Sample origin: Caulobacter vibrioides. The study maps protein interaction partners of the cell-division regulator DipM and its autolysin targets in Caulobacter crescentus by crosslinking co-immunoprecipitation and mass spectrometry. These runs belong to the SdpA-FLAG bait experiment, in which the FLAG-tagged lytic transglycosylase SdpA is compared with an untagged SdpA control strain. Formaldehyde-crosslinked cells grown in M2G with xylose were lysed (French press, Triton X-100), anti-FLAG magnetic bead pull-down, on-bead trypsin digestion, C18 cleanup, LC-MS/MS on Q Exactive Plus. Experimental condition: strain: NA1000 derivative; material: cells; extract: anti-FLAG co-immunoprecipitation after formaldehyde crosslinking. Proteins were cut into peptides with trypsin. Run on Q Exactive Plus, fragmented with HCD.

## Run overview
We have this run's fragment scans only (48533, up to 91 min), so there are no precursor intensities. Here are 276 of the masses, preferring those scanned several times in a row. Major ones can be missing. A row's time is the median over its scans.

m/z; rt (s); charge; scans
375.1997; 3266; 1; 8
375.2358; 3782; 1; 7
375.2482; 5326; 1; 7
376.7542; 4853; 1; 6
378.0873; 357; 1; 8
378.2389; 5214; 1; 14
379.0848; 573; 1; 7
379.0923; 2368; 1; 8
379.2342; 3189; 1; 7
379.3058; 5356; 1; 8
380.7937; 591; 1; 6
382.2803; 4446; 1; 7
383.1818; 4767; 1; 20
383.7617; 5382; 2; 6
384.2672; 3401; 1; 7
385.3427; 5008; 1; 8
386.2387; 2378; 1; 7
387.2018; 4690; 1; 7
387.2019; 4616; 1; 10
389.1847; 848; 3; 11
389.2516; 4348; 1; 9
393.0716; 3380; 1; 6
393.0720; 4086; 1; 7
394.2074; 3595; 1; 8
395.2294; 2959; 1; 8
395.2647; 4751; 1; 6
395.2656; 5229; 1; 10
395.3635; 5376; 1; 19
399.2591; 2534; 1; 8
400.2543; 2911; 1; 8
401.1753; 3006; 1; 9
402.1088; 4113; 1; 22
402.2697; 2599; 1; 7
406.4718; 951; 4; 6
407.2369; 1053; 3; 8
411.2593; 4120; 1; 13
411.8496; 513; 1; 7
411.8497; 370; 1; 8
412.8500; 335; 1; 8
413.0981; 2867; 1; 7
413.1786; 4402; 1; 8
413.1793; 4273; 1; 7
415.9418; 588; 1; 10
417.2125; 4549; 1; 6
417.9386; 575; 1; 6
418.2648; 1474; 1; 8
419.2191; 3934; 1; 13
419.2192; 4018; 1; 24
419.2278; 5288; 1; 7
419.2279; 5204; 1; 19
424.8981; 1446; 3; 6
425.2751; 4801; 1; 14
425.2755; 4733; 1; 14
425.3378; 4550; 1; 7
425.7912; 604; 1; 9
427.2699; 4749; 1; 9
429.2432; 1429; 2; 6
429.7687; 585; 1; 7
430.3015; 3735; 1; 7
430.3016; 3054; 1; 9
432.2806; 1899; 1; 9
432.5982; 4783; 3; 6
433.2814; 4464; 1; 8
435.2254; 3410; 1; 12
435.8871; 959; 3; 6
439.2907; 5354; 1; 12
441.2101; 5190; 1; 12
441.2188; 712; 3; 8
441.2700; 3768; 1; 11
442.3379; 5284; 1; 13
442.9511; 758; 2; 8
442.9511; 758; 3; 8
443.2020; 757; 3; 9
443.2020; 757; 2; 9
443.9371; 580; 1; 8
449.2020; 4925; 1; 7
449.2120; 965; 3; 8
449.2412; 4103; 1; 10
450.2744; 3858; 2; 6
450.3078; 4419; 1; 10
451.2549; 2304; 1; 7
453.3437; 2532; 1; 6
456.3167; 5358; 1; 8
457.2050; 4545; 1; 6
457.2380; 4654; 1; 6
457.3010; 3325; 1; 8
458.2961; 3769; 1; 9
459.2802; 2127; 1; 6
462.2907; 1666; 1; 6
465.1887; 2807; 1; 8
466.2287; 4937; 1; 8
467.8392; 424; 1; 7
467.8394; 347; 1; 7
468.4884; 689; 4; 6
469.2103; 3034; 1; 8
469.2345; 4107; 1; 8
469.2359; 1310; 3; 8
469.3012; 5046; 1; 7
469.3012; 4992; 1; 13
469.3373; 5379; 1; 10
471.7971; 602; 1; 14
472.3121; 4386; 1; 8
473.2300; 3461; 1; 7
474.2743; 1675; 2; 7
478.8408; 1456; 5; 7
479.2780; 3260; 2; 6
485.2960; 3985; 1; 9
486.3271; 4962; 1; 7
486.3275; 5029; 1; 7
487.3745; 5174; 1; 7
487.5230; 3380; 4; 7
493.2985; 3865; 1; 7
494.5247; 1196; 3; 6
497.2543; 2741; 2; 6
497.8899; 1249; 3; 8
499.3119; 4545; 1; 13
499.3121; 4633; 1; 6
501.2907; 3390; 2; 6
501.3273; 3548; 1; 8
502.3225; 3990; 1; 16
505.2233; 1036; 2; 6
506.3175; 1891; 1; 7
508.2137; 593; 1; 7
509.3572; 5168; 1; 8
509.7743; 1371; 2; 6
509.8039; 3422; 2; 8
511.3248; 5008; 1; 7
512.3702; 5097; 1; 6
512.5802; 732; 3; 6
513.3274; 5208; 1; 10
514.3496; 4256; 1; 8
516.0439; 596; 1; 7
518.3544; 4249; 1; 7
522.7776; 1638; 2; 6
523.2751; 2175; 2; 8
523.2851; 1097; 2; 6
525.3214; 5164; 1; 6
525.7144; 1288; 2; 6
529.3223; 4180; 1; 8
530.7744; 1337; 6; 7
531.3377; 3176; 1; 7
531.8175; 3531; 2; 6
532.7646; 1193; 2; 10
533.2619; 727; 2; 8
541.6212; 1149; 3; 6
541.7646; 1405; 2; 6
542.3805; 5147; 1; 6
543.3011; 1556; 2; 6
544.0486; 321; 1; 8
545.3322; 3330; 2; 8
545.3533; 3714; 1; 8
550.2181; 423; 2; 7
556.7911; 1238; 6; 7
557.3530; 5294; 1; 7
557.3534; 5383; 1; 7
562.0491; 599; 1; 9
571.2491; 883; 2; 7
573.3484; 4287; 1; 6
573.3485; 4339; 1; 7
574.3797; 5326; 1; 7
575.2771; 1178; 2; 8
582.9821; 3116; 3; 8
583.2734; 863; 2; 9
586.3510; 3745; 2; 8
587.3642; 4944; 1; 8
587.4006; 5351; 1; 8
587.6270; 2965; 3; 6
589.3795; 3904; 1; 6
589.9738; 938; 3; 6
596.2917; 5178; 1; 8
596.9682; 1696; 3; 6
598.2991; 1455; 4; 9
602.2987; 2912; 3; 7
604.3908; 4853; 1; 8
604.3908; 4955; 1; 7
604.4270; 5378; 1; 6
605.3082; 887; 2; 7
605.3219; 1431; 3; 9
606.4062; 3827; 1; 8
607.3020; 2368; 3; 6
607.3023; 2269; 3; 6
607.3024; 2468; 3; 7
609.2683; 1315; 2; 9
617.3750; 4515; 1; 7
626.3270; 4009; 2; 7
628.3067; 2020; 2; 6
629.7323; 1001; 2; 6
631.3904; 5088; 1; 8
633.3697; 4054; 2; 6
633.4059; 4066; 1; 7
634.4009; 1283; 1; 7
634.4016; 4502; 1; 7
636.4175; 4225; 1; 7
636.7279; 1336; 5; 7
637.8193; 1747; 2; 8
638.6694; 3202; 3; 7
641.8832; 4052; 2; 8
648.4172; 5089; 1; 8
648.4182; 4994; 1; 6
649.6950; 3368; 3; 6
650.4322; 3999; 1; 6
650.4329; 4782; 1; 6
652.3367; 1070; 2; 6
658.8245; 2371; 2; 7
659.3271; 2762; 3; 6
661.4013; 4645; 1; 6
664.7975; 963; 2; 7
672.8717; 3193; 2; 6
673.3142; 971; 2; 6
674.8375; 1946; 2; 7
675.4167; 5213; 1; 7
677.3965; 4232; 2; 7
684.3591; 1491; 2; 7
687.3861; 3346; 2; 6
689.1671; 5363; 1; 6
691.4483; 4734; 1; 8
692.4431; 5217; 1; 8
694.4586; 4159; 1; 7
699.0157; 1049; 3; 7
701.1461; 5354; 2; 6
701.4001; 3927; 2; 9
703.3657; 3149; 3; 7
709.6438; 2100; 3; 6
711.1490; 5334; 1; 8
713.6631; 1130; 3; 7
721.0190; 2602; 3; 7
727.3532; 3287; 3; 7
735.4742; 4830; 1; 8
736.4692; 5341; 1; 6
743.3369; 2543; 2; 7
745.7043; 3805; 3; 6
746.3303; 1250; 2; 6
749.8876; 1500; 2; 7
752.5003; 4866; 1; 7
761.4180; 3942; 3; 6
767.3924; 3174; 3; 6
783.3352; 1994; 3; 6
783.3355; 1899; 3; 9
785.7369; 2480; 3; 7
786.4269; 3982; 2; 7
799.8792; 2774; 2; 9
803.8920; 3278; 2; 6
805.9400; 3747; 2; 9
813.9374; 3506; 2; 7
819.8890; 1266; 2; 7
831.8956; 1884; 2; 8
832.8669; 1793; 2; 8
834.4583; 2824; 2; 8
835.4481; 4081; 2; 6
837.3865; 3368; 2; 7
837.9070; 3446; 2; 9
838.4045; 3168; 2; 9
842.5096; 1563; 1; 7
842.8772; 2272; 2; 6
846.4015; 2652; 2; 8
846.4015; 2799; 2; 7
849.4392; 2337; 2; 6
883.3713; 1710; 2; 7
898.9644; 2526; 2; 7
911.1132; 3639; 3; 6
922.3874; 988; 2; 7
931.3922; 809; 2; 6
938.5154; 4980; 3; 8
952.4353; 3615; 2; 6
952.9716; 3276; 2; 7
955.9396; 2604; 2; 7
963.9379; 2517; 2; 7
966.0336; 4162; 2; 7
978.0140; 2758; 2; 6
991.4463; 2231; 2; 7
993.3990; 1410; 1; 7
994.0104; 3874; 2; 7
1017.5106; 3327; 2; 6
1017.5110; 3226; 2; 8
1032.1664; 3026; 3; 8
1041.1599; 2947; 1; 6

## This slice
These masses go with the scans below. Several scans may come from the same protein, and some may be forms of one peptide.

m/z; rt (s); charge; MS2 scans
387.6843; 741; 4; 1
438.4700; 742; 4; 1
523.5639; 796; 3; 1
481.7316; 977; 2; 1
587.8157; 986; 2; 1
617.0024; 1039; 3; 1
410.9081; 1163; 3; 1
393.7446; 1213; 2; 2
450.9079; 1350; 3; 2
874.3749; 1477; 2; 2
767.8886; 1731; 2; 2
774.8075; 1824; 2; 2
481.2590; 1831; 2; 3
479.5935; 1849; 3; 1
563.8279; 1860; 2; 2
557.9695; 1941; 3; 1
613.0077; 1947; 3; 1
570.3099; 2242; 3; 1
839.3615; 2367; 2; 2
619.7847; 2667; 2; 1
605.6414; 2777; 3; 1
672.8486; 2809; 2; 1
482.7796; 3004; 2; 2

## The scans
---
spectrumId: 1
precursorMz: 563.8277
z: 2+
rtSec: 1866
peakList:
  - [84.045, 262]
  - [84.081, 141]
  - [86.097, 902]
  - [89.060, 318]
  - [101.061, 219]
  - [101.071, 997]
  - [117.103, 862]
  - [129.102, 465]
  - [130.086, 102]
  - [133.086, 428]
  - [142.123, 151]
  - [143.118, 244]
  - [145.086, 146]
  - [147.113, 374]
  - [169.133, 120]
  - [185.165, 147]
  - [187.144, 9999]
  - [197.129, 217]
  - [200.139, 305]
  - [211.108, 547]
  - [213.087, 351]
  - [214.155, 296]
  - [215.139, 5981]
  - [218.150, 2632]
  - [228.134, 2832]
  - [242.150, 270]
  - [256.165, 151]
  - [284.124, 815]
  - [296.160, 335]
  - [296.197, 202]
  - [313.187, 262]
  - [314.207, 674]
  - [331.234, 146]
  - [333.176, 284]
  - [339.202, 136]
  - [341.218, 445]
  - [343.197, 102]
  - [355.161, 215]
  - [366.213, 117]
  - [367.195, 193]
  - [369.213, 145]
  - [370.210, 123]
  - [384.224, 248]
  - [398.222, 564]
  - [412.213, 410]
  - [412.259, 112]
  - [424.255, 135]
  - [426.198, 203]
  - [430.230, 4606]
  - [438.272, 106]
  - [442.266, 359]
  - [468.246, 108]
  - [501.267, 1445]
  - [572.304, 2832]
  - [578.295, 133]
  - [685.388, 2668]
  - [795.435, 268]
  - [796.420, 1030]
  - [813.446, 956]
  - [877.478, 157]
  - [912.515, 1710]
Peak identities:
m/z 84.045: immonium Q-NH3
m/z 84.081: immonium K-NH3
m/z 86.097: immonium L/I
m/z 101.071: immonium Q
m/z 129.102: y1-H2O
m/z 130.086: y1-NH3
m/z 147.113: y1
m/z 187.144: a2
m/z 197.129: b2-H2O
m/z 200.139: y2-H2O
m/z 213.087: internal PD
m/z 214.155: internal QI-CO
m/z 215.139: b2
m/z 218.150: y2
m/z 228.134: internal VQ
m/z 242.150: internal QI
m/z 256.165: internal IAA
m/z 284.124: internal APD
m/z 296.197: b3-H2O
m/z 313.187: internal QIA
m/z 314.207: b3
m/z 333.176: y3
m/z 341.218: internal IVQ
m/z 343.197: y7 2+
m/z 355.161: internal AAPD
m/z 384.224: internal QIAA
m/z 398.222: y8-H2O 2+
m/z 412.259: internal VQIA
m/z 424.255: b4-H2O
m/z 430.230: y4
m/z 442.266: b4
m/z 501.267: y5
m/z 572.304: y6
m/z 685.388: y7
m/z 795.435: y8-H2O
m/z 796.420: y8-NH3
m/z 813.446: y8
m/z 912.515: y9
Peptide call: TIVQIAAPDAK
Estimated confidence: very high, 99%

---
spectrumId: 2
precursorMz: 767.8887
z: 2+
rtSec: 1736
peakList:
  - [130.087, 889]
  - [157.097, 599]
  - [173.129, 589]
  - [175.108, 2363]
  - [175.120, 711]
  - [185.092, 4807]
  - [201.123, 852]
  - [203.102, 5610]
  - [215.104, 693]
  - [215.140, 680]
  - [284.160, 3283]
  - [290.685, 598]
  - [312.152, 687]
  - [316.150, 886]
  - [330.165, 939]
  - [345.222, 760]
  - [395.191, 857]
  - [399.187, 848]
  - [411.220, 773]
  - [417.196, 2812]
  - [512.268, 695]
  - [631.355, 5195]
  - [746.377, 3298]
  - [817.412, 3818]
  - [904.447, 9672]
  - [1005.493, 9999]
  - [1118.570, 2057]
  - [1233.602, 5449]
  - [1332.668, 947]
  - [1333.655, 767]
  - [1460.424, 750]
Peak identities:
m/z 173.129: internal TV-CO
m/z 175.108: a2
m/z 175.120: y1
m/z 185.092: b2-H2O
m/z 201.123: internal TV
m/z 203.102: b2
m/z 215.104: internal VD
m/z 215.140: internal LT
m/z 284.160: b3-H2O
m/z 312.152: internal DLT-H2O
m/z 316.150: internal TVD
m/z 330.165: internal DLT
m/z 345.222: y3
m/z 399.187: b4-H2O
m/z 417.196: b4
m/z 512.268: b5-H2O
m/z 631.355: y6
m/z 746.377: y7
m/z 817.412: y8
m/z 904.447: y9
m/z 1005.493: y10
m/z 1118.570: y11
m/z 1233.602: y12
m/z 1332.668: y13
Peptide call: TTVDLTSADGQTGLR
Estimated confidence: very high, 99%

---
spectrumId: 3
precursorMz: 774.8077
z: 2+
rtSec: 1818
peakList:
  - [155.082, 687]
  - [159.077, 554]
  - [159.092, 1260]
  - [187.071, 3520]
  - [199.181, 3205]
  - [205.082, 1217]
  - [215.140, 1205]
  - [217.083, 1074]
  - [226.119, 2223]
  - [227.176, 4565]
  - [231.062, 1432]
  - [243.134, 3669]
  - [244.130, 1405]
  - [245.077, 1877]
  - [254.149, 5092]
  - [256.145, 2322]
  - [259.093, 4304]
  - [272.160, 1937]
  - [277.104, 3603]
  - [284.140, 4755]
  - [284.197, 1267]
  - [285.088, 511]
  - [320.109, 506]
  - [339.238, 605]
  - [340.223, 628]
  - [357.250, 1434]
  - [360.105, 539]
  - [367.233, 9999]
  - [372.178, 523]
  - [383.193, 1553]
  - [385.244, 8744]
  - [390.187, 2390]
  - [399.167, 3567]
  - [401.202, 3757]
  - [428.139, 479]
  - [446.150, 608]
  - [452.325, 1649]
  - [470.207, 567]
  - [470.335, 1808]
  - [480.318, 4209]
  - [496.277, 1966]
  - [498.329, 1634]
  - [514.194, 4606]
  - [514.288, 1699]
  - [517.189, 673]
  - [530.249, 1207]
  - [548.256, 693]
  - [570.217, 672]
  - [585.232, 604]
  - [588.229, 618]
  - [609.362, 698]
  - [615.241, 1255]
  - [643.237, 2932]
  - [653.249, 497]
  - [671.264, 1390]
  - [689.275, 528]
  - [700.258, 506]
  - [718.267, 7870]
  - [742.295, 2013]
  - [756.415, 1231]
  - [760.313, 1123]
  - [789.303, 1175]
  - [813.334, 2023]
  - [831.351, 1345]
Peak identities:
m/z 155.082: b2-H2O
m/z 159.092: immonium W
m/z 187.071: y2-H2O
m/z 205.082: y2
m/z 226.119: b3-H2O
m/z 244.130: b3
m/z 320.109: y3
m/z 360.105: internal DDE
m/z 399.167: internal PWD
m/z 470.207: internal APWD
m/z 514.194: internal PWDD
m/z 643.237: internal PWDDE
m/z 671.264: b8-H2O
m/z 689.275: b8
m/z 700.258: y6-H2O
m/z 718.267: y6
m/z 742.295: b9-H2O
m/z 760.313: b9
m/z 789.303: y7
m/z 813.334: b10-H2O
m/z 831.351: b10
Peptide call: ATAASDDGAAPWDDEG
Estimated confidence: high, 90%

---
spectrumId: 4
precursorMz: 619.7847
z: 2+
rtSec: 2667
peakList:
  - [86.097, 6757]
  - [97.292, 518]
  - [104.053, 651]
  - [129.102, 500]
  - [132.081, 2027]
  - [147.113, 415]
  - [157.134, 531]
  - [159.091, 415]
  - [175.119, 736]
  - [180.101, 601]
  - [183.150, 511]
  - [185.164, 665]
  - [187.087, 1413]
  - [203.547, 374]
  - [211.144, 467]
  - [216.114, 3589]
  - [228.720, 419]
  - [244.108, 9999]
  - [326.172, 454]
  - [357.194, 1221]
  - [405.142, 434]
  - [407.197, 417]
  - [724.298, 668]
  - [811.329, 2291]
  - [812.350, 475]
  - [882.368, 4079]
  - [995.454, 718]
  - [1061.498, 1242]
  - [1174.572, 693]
Peak identities:
m/z 86.097: immonium L/I
m/z 104.053: immonium M
m/z 129.102: y1-H2O
m/z 147.113: y1
m/z 159.091: immonium W
m/z 216.114: a2
m/z 244.108: b2
m/z 357.194: b3
m/z 405.142: internal SAMD
m/z 407.197: y3
m/z 724.298: y6
m/z 811.329: y7
m/z 882.368: y8
m/z 995.454: y9
Peptide call: GWIASAMDMEK
Estimated confidence: high, 90%

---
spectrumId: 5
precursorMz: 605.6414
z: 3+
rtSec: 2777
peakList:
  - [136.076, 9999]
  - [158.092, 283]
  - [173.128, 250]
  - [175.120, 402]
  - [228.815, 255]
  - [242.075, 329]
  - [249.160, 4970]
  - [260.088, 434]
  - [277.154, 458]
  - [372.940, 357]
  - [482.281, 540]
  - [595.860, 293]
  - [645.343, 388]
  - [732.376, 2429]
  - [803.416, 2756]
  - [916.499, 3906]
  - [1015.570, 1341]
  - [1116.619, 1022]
Peak identities:
m/z 136.076: immonium Y
m/z 158.092: y1-NH3
m/z 175.120: y1
m/z 242.075: internal GSD-H2O
m/z 249.160: a2
m/z 260.088: internal GSD
m/z 277.154: b2
m/z 482.281: y4
m/z 645.343: y5
m/z 732.376: y6
m/z 803.416: y7
m/z 916.499: y8
m/z 1015.570: y9
m/z 1116.619: y10
Peptide call: YLGSDYTVLASYGHIR
Estimated confidence: very high, 99%

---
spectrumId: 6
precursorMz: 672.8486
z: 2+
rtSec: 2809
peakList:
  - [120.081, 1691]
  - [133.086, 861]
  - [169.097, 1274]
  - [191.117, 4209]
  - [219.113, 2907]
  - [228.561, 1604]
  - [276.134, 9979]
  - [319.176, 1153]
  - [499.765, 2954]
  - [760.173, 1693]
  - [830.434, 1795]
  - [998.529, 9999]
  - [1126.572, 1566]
Peak identities:
m/z 120.081: immonium F
m/z 169.097: internal AP
m/z 191.117: a2
m/z 219.113: b2
m/z 276.134: b3
m/z 499.765: y10 2+
m/z 830.434: y8
m/z 998.529: y10
m/z 1126.572: y12
Peptide call: AFGAPAAEDLLGGR
Estimated confidence: high, 90%

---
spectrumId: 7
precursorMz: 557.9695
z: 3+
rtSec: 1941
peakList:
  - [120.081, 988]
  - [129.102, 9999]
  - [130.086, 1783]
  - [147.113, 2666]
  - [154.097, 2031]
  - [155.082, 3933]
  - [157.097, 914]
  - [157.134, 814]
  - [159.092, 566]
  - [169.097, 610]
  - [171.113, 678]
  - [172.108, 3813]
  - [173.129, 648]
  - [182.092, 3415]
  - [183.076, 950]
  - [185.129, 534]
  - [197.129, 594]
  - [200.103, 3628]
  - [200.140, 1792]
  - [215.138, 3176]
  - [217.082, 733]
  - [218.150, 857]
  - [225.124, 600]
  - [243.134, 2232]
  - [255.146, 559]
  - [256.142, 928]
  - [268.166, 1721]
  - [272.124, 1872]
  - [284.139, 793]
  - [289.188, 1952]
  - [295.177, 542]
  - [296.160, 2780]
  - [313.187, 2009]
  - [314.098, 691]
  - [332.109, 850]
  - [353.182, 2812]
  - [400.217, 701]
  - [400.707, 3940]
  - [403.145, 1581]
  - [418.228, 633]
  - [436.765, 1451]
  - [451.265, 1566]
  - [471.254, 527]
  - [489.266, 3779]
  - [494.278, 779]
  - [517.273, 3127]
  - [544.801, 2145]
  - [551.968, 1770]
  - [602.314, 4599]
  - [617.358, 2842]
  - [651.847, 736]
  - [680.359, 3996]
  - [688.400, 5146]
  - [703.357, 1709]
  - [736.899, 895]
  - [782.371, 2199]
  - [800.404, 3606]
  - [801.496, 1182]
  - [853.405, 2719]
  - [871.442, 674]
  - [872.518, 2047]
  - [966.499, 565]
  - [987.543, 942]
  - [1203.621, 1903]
Peak identities:
m/z 129.102: y1-H2O
m/z 130.086: y1-NH3
m/z 147.113: y1
m/z 157.097: internal GV
m/z 157.134: internal AI-CO
m/z 171.113: internal IG
m/z 172.108: a2
m/z 182.092: b2-H2O
m/z 183.076: b2-NH3
m/z 185.129: internal AI
m/z 200.103: b2
m/z 200.140: y2-H2O
m/z 217.082: internal DT
m/z 218.150: y2
m/z 272.124: internal GVD
m/z 289.188: y3
m/z 295.177: b3-H2O
m/z 296.160: b3-NH3
m/z 313.187: b3
m/z 314.098: internal DTD-H2O
m/z 332.109: internal DTD
m/z 353.182: b4-NH3
m/z 400.217: y4-H2O
m/z 403.145: internal DTDA
m/z 418.228: y4
m/z 436.765: y9 2+
m/z 451.265: b5-H2O
m/z 471.254: y5-H2O
m/z 489.266: y5
m/z 494.278: y10 2+
m/z 544.801: y11 2+
m/z 551.968: precursor-H2O 3+
m/z 602.314: y12 2+
m/z 617.358: y6
m/z 651.847: y13 2+
m/z 680.359: y14 2+
m/z 688.400: y7
m/z 736.899: y15 2+
m/z 782.371: b8-H2O
m/z 853.405: b9-H2O
m/z 872.518: y9
m/z 966.499: b10-H2O
m/z 987.543: y10
m/z 1203.621: y12
Peptide call: QAIGVDTDALAKAEAAK
Estimated confidence: very high, 99%

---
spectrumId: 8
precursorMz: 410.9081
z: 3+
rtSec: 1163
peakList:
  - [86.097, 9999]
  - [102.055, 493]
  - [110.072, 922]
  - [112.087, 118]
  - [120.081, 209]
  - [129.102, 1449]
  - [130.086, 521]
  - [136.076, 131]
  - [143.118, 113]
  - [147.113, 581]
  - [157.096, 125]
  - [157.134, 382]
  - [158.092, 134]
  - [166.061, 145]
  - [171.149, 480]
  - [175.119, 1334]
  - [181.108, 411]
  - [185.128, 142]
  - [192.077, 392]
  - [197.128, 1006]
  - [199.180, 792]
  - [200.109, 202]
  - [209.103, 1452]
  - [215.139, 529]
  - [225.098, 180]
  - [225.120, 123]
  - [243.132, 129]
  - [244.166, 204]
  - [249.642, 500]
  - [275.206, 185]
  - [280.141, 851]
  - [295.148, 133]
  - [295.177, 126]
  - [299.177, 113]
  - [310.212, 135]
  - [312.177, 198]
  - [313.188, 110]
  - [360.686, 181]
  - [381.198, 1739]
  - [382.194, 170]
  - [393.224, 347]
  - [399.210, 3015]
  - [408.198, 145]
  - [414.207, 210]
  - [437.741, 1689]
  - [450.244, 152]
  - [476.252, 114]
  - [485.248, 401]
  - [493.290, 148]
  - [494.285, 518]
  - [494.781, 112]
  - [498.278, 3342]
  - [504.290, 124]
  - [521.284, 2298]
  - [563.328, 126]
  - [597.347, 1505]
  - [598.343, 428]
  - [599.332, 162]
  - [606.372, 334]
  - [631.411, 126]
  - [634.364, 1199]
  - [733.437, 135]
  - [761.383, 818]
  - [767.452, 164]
Peak identities:
m/z 86.097: immonium L/I
m/z 110.072: immonium H
m/z 112.087: immonium R-NH3
m/z 157.134: internal AL-CO
m/z 158.092: y1-NH3
m/z 175.119: y1
m/z 181.108: a2
m/z 185.128: internal AL
m/z 200.109: y3 2+
m/z 209.103: b2
m/z 225.098: internal SH
m/z 249.642: y4 2+
m/z 280.141: b3
m/z 295.148: y2-NH3
m/z 299.177: y5 2+
m/z 312.177: y2
m/z 313.188: internal ALAG
m/z 381.198: y3-H2O
m/z 393.224: b4
m/z 399.210: y3
m/z 493.290: a6
m/z 498.278: y4
m/z 521.284: b6
m/z 597.347: y5
m/z 606.372: a7
m/z 634.364: b7
m/z 733.437: b8
m/z 767.452: y7
Peptide call: AHALAGIVVSHR
Estimated confidence: very high, 99%

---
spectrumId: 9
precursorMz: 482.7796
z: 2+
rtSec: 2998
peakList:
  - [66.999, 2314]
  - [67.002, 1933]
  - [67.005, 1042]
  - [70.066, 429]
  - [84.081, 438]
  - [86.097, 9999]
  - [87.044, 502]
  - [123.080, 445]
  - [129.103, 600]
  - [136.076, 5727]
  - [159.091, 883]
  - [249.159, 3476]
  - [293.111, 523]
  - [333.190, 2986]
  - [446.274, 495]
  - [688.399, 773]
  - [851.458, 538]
Peak identities:
m/z 84.081: immonium K-NH3
m/z 86.097: immonium L/I
m/z 129.103: y1-H2O
m/z 136.076: immonium Y
m/z 159.091: immonium W
m/z 249.159: a2
m/z 293.111: internal YE
m/z 333.190: y2
m/z 446.274: y3
m/z 688.399: y5
m/z 851.458: y6
Peptide call: LYELIWK
Estimated confidence: very high, 99%

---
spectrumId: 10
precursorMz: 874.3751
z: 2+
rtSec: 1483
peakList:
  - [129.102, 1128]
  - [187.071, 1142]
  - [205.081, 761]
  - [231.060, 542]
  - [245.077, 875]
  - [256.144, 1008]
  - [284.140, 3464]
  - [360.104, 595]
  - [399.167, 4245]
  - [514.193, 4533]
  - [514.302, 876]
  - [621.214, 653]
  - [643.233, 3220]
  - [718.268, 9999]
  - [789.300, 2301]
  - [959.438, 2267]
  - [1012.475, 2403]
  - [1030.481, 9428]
Against scan 3, this peptide measures about 199.13 Da heavier. Recurring here: scan 3's y2, y6 and y7. Moved by the same mass: scan 3's b9 to 959.438 (b11 here), b10 to 1030.481 (b12 here).
Peak identities:
m/z 187.071: y2-H2O
m/z 205.081: y2
m/z 231.060: internal DD
m/z 245.077: internal DE
m/z 256.144: internal PW-CO
m/z 284.140: internal PW
m/z 360.104: internal DDE
m/z 399.167: internal PWD
m/z 514.193: internal PWDD
m/z 514.302: b6
m/z 621.214: y5
m/z 643.233: internal PWDDE
m/z 718.268: y6
m/z 789.300: y7
m/z 959.438: b11
m/z 1012.475: b12-H2O
m/z 1030.481: b12
Peptide call: AKATAASDDGAAPWDDEG
Estimated confidence: high, 90%

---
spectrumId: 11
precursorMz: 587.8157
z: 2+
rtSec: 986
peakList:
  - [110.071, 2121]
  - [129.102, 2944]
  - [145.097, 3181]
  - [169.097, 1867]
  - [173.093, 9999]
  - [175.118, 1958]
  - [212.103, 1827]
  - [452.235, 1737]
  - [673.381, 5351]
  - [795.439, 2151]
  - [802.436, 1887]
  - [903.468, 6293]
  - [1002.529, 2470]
Peak identities:
m/z 145.097: a2
m/z 169.097: internal AP
m/z 173.093: b2
m/z 175.118: y1
m/z 452.235: b9 2+
m/z 673.381: y6
m/z 802.436: y7
m/z 903.468: b9
m/z 1002.529: y9
Peptide call: TAVTEAMKAPR
Estimated confidence: very high, 99%

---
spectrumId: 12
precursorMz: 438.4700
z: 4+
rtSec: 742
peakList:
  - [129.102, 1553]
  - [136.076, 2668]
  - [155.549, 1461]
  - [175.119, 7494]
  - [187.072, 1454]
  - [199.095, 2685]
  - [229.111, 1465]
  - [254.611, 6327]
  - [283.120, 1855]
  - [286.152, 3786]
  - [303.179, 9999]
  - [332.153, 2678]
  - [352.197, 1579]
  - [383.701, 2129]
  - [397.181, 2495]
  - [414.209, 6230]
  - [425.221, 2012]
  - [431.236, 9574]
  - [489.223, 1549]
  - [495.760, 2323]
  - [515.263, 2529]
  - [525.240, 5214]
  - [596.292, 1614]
Peak identities:
m/z 136.076: immonium Y
m/z 175.119: y1
m/z 187.072: internal GE
m/z 286.152: y2-NH3
m/z 303.179: y2
m/z 352.197: b3
m/z 414.209: y3-NH3
m/z 431.236: y3
m/z 495.760: b8 2+
m/z 515.263: b4
Peptide call: LTHYPHQLSGGEQQR
Estimated confidence: very high, 99%

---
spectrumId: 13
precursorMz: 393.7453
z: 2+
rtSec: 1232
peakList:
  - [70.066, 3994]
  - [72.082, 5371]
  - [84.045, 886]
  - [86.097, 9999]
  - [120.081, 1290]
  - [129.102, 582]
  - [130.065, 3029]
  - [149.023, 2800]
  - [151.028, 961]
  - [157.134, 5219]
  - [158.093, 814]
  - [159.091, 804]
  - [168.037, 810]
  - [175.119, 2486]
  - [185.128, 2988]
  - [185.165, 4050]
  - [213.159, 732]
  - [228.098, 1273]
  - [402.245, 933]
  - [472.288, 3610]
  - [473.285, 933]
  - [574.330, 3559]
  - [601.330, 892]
Peak identities:
m/z 72.082: immonium V
m/z 86.097: immonium L/I
m/z 158.093: y1-NH3
m/z 175.119: y1
m/z 185.165: a2
m/z 213.159: b2
m/z 402.245: y4
m/z 473.285: y5
m/z 574.330: y6
Peptide call: VITAGLGR
Estimated confidence: very high, 98%

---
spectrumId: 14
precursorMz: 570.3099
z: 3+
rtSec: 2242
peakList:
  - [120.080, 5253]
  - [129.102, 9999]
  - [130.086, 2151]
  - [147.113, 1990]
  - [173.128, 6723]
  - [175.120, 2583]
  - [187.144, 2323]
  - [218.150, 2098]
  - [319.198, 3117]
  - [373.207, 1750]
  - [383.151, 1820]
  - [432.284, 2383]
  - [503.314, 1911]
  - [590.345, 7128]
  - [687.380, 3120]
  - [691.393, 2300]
Peak identities:
m/z 120.080: immonium F
m/z 129.102: y1-H2O
m/z 130.086: y1-NH3
m/z 147.113: y1
m/z 187.144: a2
m/z 218.150: y2
m/z 319.198: y3
m/z 373.207: internal TSAL
m/z 432.284: y4
m/z 503.314: y5
m/z 590.345: y6
m/z 691.393: y7
Peptide call: LTKFDLGNETSALTAK
Estimated confidence: high, 90%

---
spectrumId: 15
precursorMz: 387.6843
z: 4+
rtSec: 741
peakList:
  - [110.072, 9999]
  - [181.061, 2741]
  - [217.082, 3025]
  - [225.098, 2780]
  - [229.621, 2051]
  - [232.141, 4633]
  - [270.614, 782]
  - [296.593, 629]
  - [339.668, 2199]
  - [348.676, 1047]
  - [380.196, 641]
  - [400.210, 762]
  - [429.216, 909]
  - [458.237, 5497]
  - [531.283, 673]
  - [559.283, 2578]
Peak identities:
m/z 110.072: immonium H
m/z 217.082: a2
m/z 225.098: internal SH
m/z 229.621: y4 2+
m/z 232.141: y2
m/z 339.668: y6-H2O 2+
m/z 348.676: y6 2+
m/z 458.237: y4
m/z 531.283: y10-H2O 2+
m/z 559.283: y5
Peptide call: DESHAVNVHTPEGR
Estimated confidence: high, 90%

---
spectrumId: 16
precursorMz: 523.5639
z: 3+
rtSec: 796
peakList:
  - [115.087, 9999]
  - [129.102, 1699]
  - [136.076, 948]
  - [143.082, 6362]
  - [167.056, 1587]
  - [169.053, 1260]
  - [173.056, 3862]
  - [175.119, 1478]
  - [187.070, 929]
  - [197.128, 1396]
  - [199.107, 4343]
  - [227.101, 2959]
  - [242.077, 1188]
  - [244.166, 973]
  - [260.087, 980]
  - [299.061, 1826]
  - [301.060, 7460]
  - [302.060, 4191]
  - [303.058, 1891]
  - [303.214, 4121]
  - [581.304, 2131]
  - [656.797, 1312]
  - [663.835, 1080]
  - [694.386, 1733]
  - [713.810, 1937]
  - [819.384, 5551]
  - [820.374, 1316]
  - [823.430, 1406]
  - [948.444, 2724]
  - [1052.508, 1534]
Peak identities:
m/z 115.087: a2
m/z 129.102: y1-H2O
m/z 136.076: immonium Y
m/z 143.082: b2
m/z 242.077: internal DGS-H2O
m/z 260.087: internal DGS
m/z 303.214: y2
m/z 581.304: y4
m/z 694.386: y5
m/z 713.810: y13 2+
m/z 823.430: y6
m/z 1052.508: y9
Peptide call: AADGSDGGDEIYDRK
Estimated confidence: high, 90%

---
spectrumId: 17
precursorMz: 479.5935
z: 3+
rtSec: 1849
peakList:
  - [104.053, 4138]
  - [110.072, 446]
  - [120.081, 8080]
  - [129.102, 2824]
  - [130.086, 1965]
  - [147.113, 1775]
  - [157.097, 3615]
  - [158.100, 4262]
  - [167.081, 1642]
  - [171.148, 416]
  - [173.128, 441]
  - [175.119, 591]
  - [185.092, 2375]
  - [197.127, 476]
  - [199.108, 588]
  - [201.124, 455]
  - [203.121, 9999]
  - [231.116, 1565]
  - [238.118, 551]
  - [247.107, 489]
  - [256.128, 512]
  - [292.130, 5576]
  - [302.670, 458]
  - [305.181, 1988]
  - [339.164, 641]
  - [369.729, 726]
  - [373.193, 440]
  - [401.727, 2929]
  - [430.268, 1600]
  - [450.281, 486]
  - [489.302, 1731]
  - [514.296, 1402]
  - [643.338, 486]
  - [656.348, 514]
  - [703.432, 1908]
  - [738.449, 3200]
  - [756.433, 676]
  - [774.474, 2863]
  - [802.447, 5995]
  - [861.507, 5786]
Peak identities: no ion series assigned
Peptide call: not identified

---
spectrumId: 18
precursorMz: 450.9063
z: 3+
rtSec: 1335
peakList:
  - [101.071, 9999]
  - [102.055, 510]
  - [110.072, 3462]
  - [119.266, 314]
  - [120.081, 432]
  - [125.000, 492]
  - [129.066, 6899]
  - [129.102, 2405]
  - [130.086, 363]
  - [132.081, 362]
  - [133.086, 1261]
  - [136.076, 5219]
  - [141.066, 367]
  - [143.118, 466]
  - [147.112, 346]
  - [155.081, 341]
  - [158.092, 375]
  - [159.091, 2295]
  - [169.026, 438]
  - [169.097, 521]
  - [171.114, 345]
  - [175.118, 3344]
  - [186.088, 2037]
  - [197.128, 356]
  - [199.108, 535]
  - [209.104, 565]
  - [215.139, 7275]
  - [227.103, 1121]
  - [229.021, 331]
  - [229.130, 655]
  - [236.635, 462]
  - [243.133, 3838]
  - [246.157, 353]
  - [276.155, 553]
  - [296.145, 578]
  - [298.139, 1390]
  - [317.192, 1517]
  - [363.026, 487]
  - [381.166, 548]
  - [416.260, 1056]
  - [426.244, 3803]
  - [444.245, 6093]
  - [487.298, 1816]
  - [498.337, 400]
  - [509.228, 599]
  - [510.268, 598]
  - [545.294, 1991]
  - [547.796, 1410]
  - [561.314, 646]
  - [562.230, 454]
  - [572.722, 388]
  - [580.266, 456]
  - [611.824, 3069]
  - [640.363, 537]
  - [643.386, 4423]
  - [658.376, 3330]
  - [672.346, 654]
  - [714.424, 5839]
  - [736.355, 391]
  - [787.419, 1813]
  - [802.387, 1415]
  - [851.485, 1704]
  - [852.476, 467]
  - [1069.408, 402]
Peak identities:
m/z 101.071: a2
m/z 110.072: immonium H
m/z 129.066: b2
m/z 143.118: internal VA-CO
m/z 158.092: a3
m/z 159.091: immonium W
m/z 171.114: internal VA
m/z 175.118: y1
m/z 186.088: b3
m/z 209.104: internal HA
m/z 229.130: y2-NH3
m/z 246.157: y2
m/z 317.192: y3
m/z 381.166: internal GWH
m/z 416.260: y4
m/z 426.244: y9 2+
m/z 487.298: y5
m/z 547.796: y11 2+
m/z 611.824: y13 2+
m/z 643.386: y7
m/z 714.424: y8
m/z 851.485: y9
Peptide call: GAGAGWHAGVAVAAR
Estimated confidence: very high, 99%

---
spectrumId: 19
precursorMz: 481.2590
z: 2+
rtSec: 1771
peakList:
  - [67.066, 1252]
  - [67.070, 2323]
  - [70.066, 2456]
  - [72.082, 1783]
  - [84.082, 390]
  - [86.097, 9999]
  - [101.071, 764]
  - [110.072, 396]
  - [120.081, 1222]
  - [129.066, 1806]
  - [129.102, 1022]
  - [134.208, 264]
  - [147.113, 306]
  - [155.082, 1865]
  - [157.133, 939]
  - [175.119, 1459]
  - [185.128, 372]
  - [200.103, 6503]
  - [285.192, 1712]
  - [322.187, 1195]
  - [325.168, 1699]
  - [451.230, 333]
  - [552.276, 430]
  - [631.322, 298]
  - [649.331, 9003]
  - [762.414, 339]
Peak identities:
m/z 70.066: immonium P
m/z 86.097: immonium L/I
m/z 101.071: a2
m/z 120.081: immonium F
m/z 129.066: b2
m/z 157.133: internal AL-CO
m/z 175.119: y1
m/z 185.128: internal AL
m/z 200.103: b3
m/z 322.187: y2
m/z 325.168: y5 2+
m/z 451.230: y3
m/z 552.276: y4
m/z 631.322: y5-H2O
m/z 649.331: y5
m/z 762.414: y6
Peptide call: AGALPTEFR
Estimated confidence: very high, 99%

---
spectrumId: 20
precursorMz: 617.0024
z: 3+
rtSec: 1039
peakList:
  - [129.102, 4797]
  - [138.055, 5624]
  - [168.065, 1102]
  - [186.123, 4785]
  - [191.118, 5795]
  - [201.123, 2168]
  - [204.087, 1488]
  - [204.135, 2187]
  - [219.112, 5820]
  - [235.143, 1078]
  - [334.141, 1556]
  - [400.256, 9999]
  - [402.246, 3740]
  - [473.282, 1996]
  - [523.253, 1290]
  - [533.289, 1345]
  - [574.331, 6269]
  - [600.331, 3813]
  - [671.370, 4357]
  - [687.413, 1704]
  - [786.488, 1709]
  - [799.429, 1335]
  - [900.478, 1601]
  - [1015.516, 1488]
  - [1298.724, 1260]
Against scan 13, this peptide measures about 1062.51 Da heavier. Recurring here: scan 13's y4, y5 and y6.
Peak identities:
m/z 201.123: a2
m/z 402.246: y4
m/z 473.282: y5
m/z 523.253: b10-H2O 2+
m/z 533.289: b5-H2O
m/z 574.331: y6
m/z 687.413: y7
m/z 786.488: y8
m/z 1298.724: y13
Peptide call: EVGKHPDDGKVITAGLGR
Estimated confidence: high, 90%

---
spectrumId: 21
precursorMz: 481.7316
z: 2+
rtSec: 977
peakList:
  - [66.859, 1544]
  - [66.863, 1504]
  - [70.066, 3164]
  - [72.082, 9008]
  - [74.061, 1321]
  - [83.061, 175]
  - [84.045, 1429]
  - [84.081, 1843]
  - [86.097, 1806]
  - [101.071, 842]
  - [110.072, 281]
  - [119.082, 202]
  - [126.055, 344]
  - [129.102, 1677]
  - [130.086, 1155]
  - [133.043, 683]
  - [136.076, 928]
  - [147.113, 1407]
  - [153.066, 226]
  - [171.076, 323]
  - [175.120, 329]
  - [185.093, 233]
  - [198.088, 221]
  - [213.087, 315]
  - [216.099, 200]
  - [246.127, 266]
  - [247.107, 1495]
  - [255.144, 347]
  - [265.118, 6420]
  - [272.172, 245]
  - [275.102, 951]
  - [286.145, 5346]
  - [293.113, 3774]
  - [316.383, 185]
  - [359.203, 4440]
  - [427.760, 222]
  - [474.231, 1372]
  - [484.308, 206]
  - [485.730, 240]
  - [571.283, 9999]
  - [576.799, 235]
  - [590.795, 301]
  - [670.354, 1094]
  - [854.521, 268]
Peak identities:
m/z 70.066: immonium P
m/z 72.082: immonium V
m/z 84.045: immonium E-H2O
m/z 136.076: immonium Y
m/z 175.120: y1
m/z 185.093: internal SP
m/z 213.087: internal PD
m/z 255.144: y2-NH3
m/z 265.118: a2
m/z 272.172: y2
m/z 275.102: b2-H2O
m/z 286.145: y5 2+
m/z 293.113: b2
m/z 359.203: y3
m/z 474.231: y4
m/z 571.283: y5
m/z 670.354: y6
Peptide call: EYVPDSPR
Estimated confidence: very high, 99%

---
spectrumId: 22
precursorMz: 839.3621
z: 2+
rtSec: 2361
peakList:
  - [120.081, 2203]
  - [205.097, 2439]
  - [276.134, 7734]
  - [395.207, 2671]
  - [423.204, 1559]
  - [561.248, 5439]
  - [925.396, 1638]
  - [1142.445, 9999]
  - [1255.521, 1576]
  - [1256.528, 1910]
Peak identities:
m/z 120.081: immonium F
m/z 205.097: b2
m/z 276.134: b3
m/z 395.207: a4
m/z 423.204: b4
m/z 561.248: y4
m/z 925.396: y7
m/z 1142.445: y9
m/z 1255.521: y10
m/z 1256.528: y10 iso1
Peptide call: FGAFIGC(cam)SNYPEC(cam)R
Estimated confidence: high, 90%

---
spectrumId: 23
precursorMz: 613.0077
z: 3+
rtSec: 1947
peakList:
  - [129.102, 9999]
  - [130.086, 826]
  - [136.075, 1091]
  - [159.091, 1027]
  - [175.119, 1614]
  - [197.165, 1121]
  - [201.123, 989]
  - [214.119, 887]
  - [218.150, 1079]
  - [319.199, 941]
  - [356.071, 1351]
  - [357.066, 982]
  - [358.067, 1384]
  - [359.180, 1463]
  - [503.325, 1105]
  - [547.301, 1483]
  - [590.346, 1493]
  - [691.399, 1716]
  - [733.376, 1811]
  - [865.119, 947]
Compared with scan 14, the neutral mass is about 128.09 Da heavier. Shared peaks include scan 14's y2, y3, y5, y6 and y7.
Peak identities:
m/z 129.102: y1-H2O
m/z 130.086: y1-NH3
m/z 201.123: y2-NH3
m/z 218.150: y2
m/z 319.199: y3
m/z 503.325: y5
m/z 590.346: y6
m/z 691.399: y7
Peptide call: KLTKFDLGNETSALTAK
Estimated confidence: high, 90%

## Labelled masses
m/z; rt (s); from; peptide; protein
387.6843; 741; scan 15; DESHAVNVHTPEGR; 2-dehydro-3-deoxygluconokinase (A0A0H3C5K3)
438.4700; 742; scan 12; LTHYPHQLSGGEQQR; ABC transporter ATP-binding protein (A0A0H3CAF2)
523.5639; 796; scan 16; AADGSDGGDEIYDRK; Glycosyltransferase family 1 protein (A0A0H3J1H3)
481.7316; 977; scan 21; EYVPDSPR; topA
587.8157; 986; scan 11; TAVTEAMKAPR; topA
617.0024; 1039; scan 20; EVGKHPDDGKVITAGLGR; topA
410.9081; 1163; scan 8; AHALAGIVVSHR; 2-dehydro-3-deoxygluconokinase (A0A0H3C5K3)
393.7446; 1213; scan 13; VITAGLGR; topA
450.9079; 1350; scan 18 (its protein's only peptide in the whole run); GAGAGWHAGVAVAAR; cdzC (rests on one peptide)
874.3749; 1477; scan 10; AKATAASDDGAAPWDDEG; topA
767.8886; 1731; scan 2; TTVDLTSADGQTGLR; topA
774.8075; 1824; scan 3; ATAASDDGAAPWDDEG; topA
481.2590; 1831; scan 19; AGALPTEFR; DUF2272 domain-containing protein (A0A0H3CA37)
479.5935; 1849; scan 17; not assigned; -
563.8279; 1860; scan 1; TIVQIAAPDAK; Parvulin-like PPIase (A0A0H3C975)
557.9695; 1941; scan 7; QAIGVDTDALAKAEAAK; Parvulin-like PPIase (A0A0H3C975)
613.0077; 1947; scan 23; KLTKFDLGNETSALTAK; topA
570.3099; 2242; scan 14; LTKFDLGNETSALTAK; topA
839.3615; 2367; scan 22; FGAFIGC(cam)SNYPEC(cam)R; topA
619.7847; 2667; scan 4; GWIASAMDMEK; topA
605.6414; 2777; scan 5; YLGSDYTVLASYGHIR; topA
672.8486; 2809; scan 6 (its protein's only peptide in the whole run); AFGAPAAEDLLGGR; Erythromycin esterase family protein (A0A0H3C6M4) (rests on one peptide)
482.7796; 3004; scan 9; LYELIWK; topA

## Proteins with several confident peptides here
- Scans 1 and 7: 2 peptides of Parvulin-like PPIase (CCNA_01971, A0A0H3C975). These scans cover residues 278-288 and 632-648 of its 654 residues.
- Scans 2, 3, 4, 5, 9, 10, 11, 13, 14, 20, 21, 22 and 23: 13 peptides of DNA topoisomerase 1 (topA, A0A0H3CA12). These scans cover residues 18-33, 118-128, 217-233, 329-336, 373-379, 394-408, 614-627, 689-699, 709-726 and 882-899 of its 899 residues.
- Scans 8 and 15: 2 peptides of 2-dehydro-3-deoxygluconokinase (CCNA_01110, A0A0H3C5K3). These scans cover residues 228-241 and 283-294 of its 308 residues.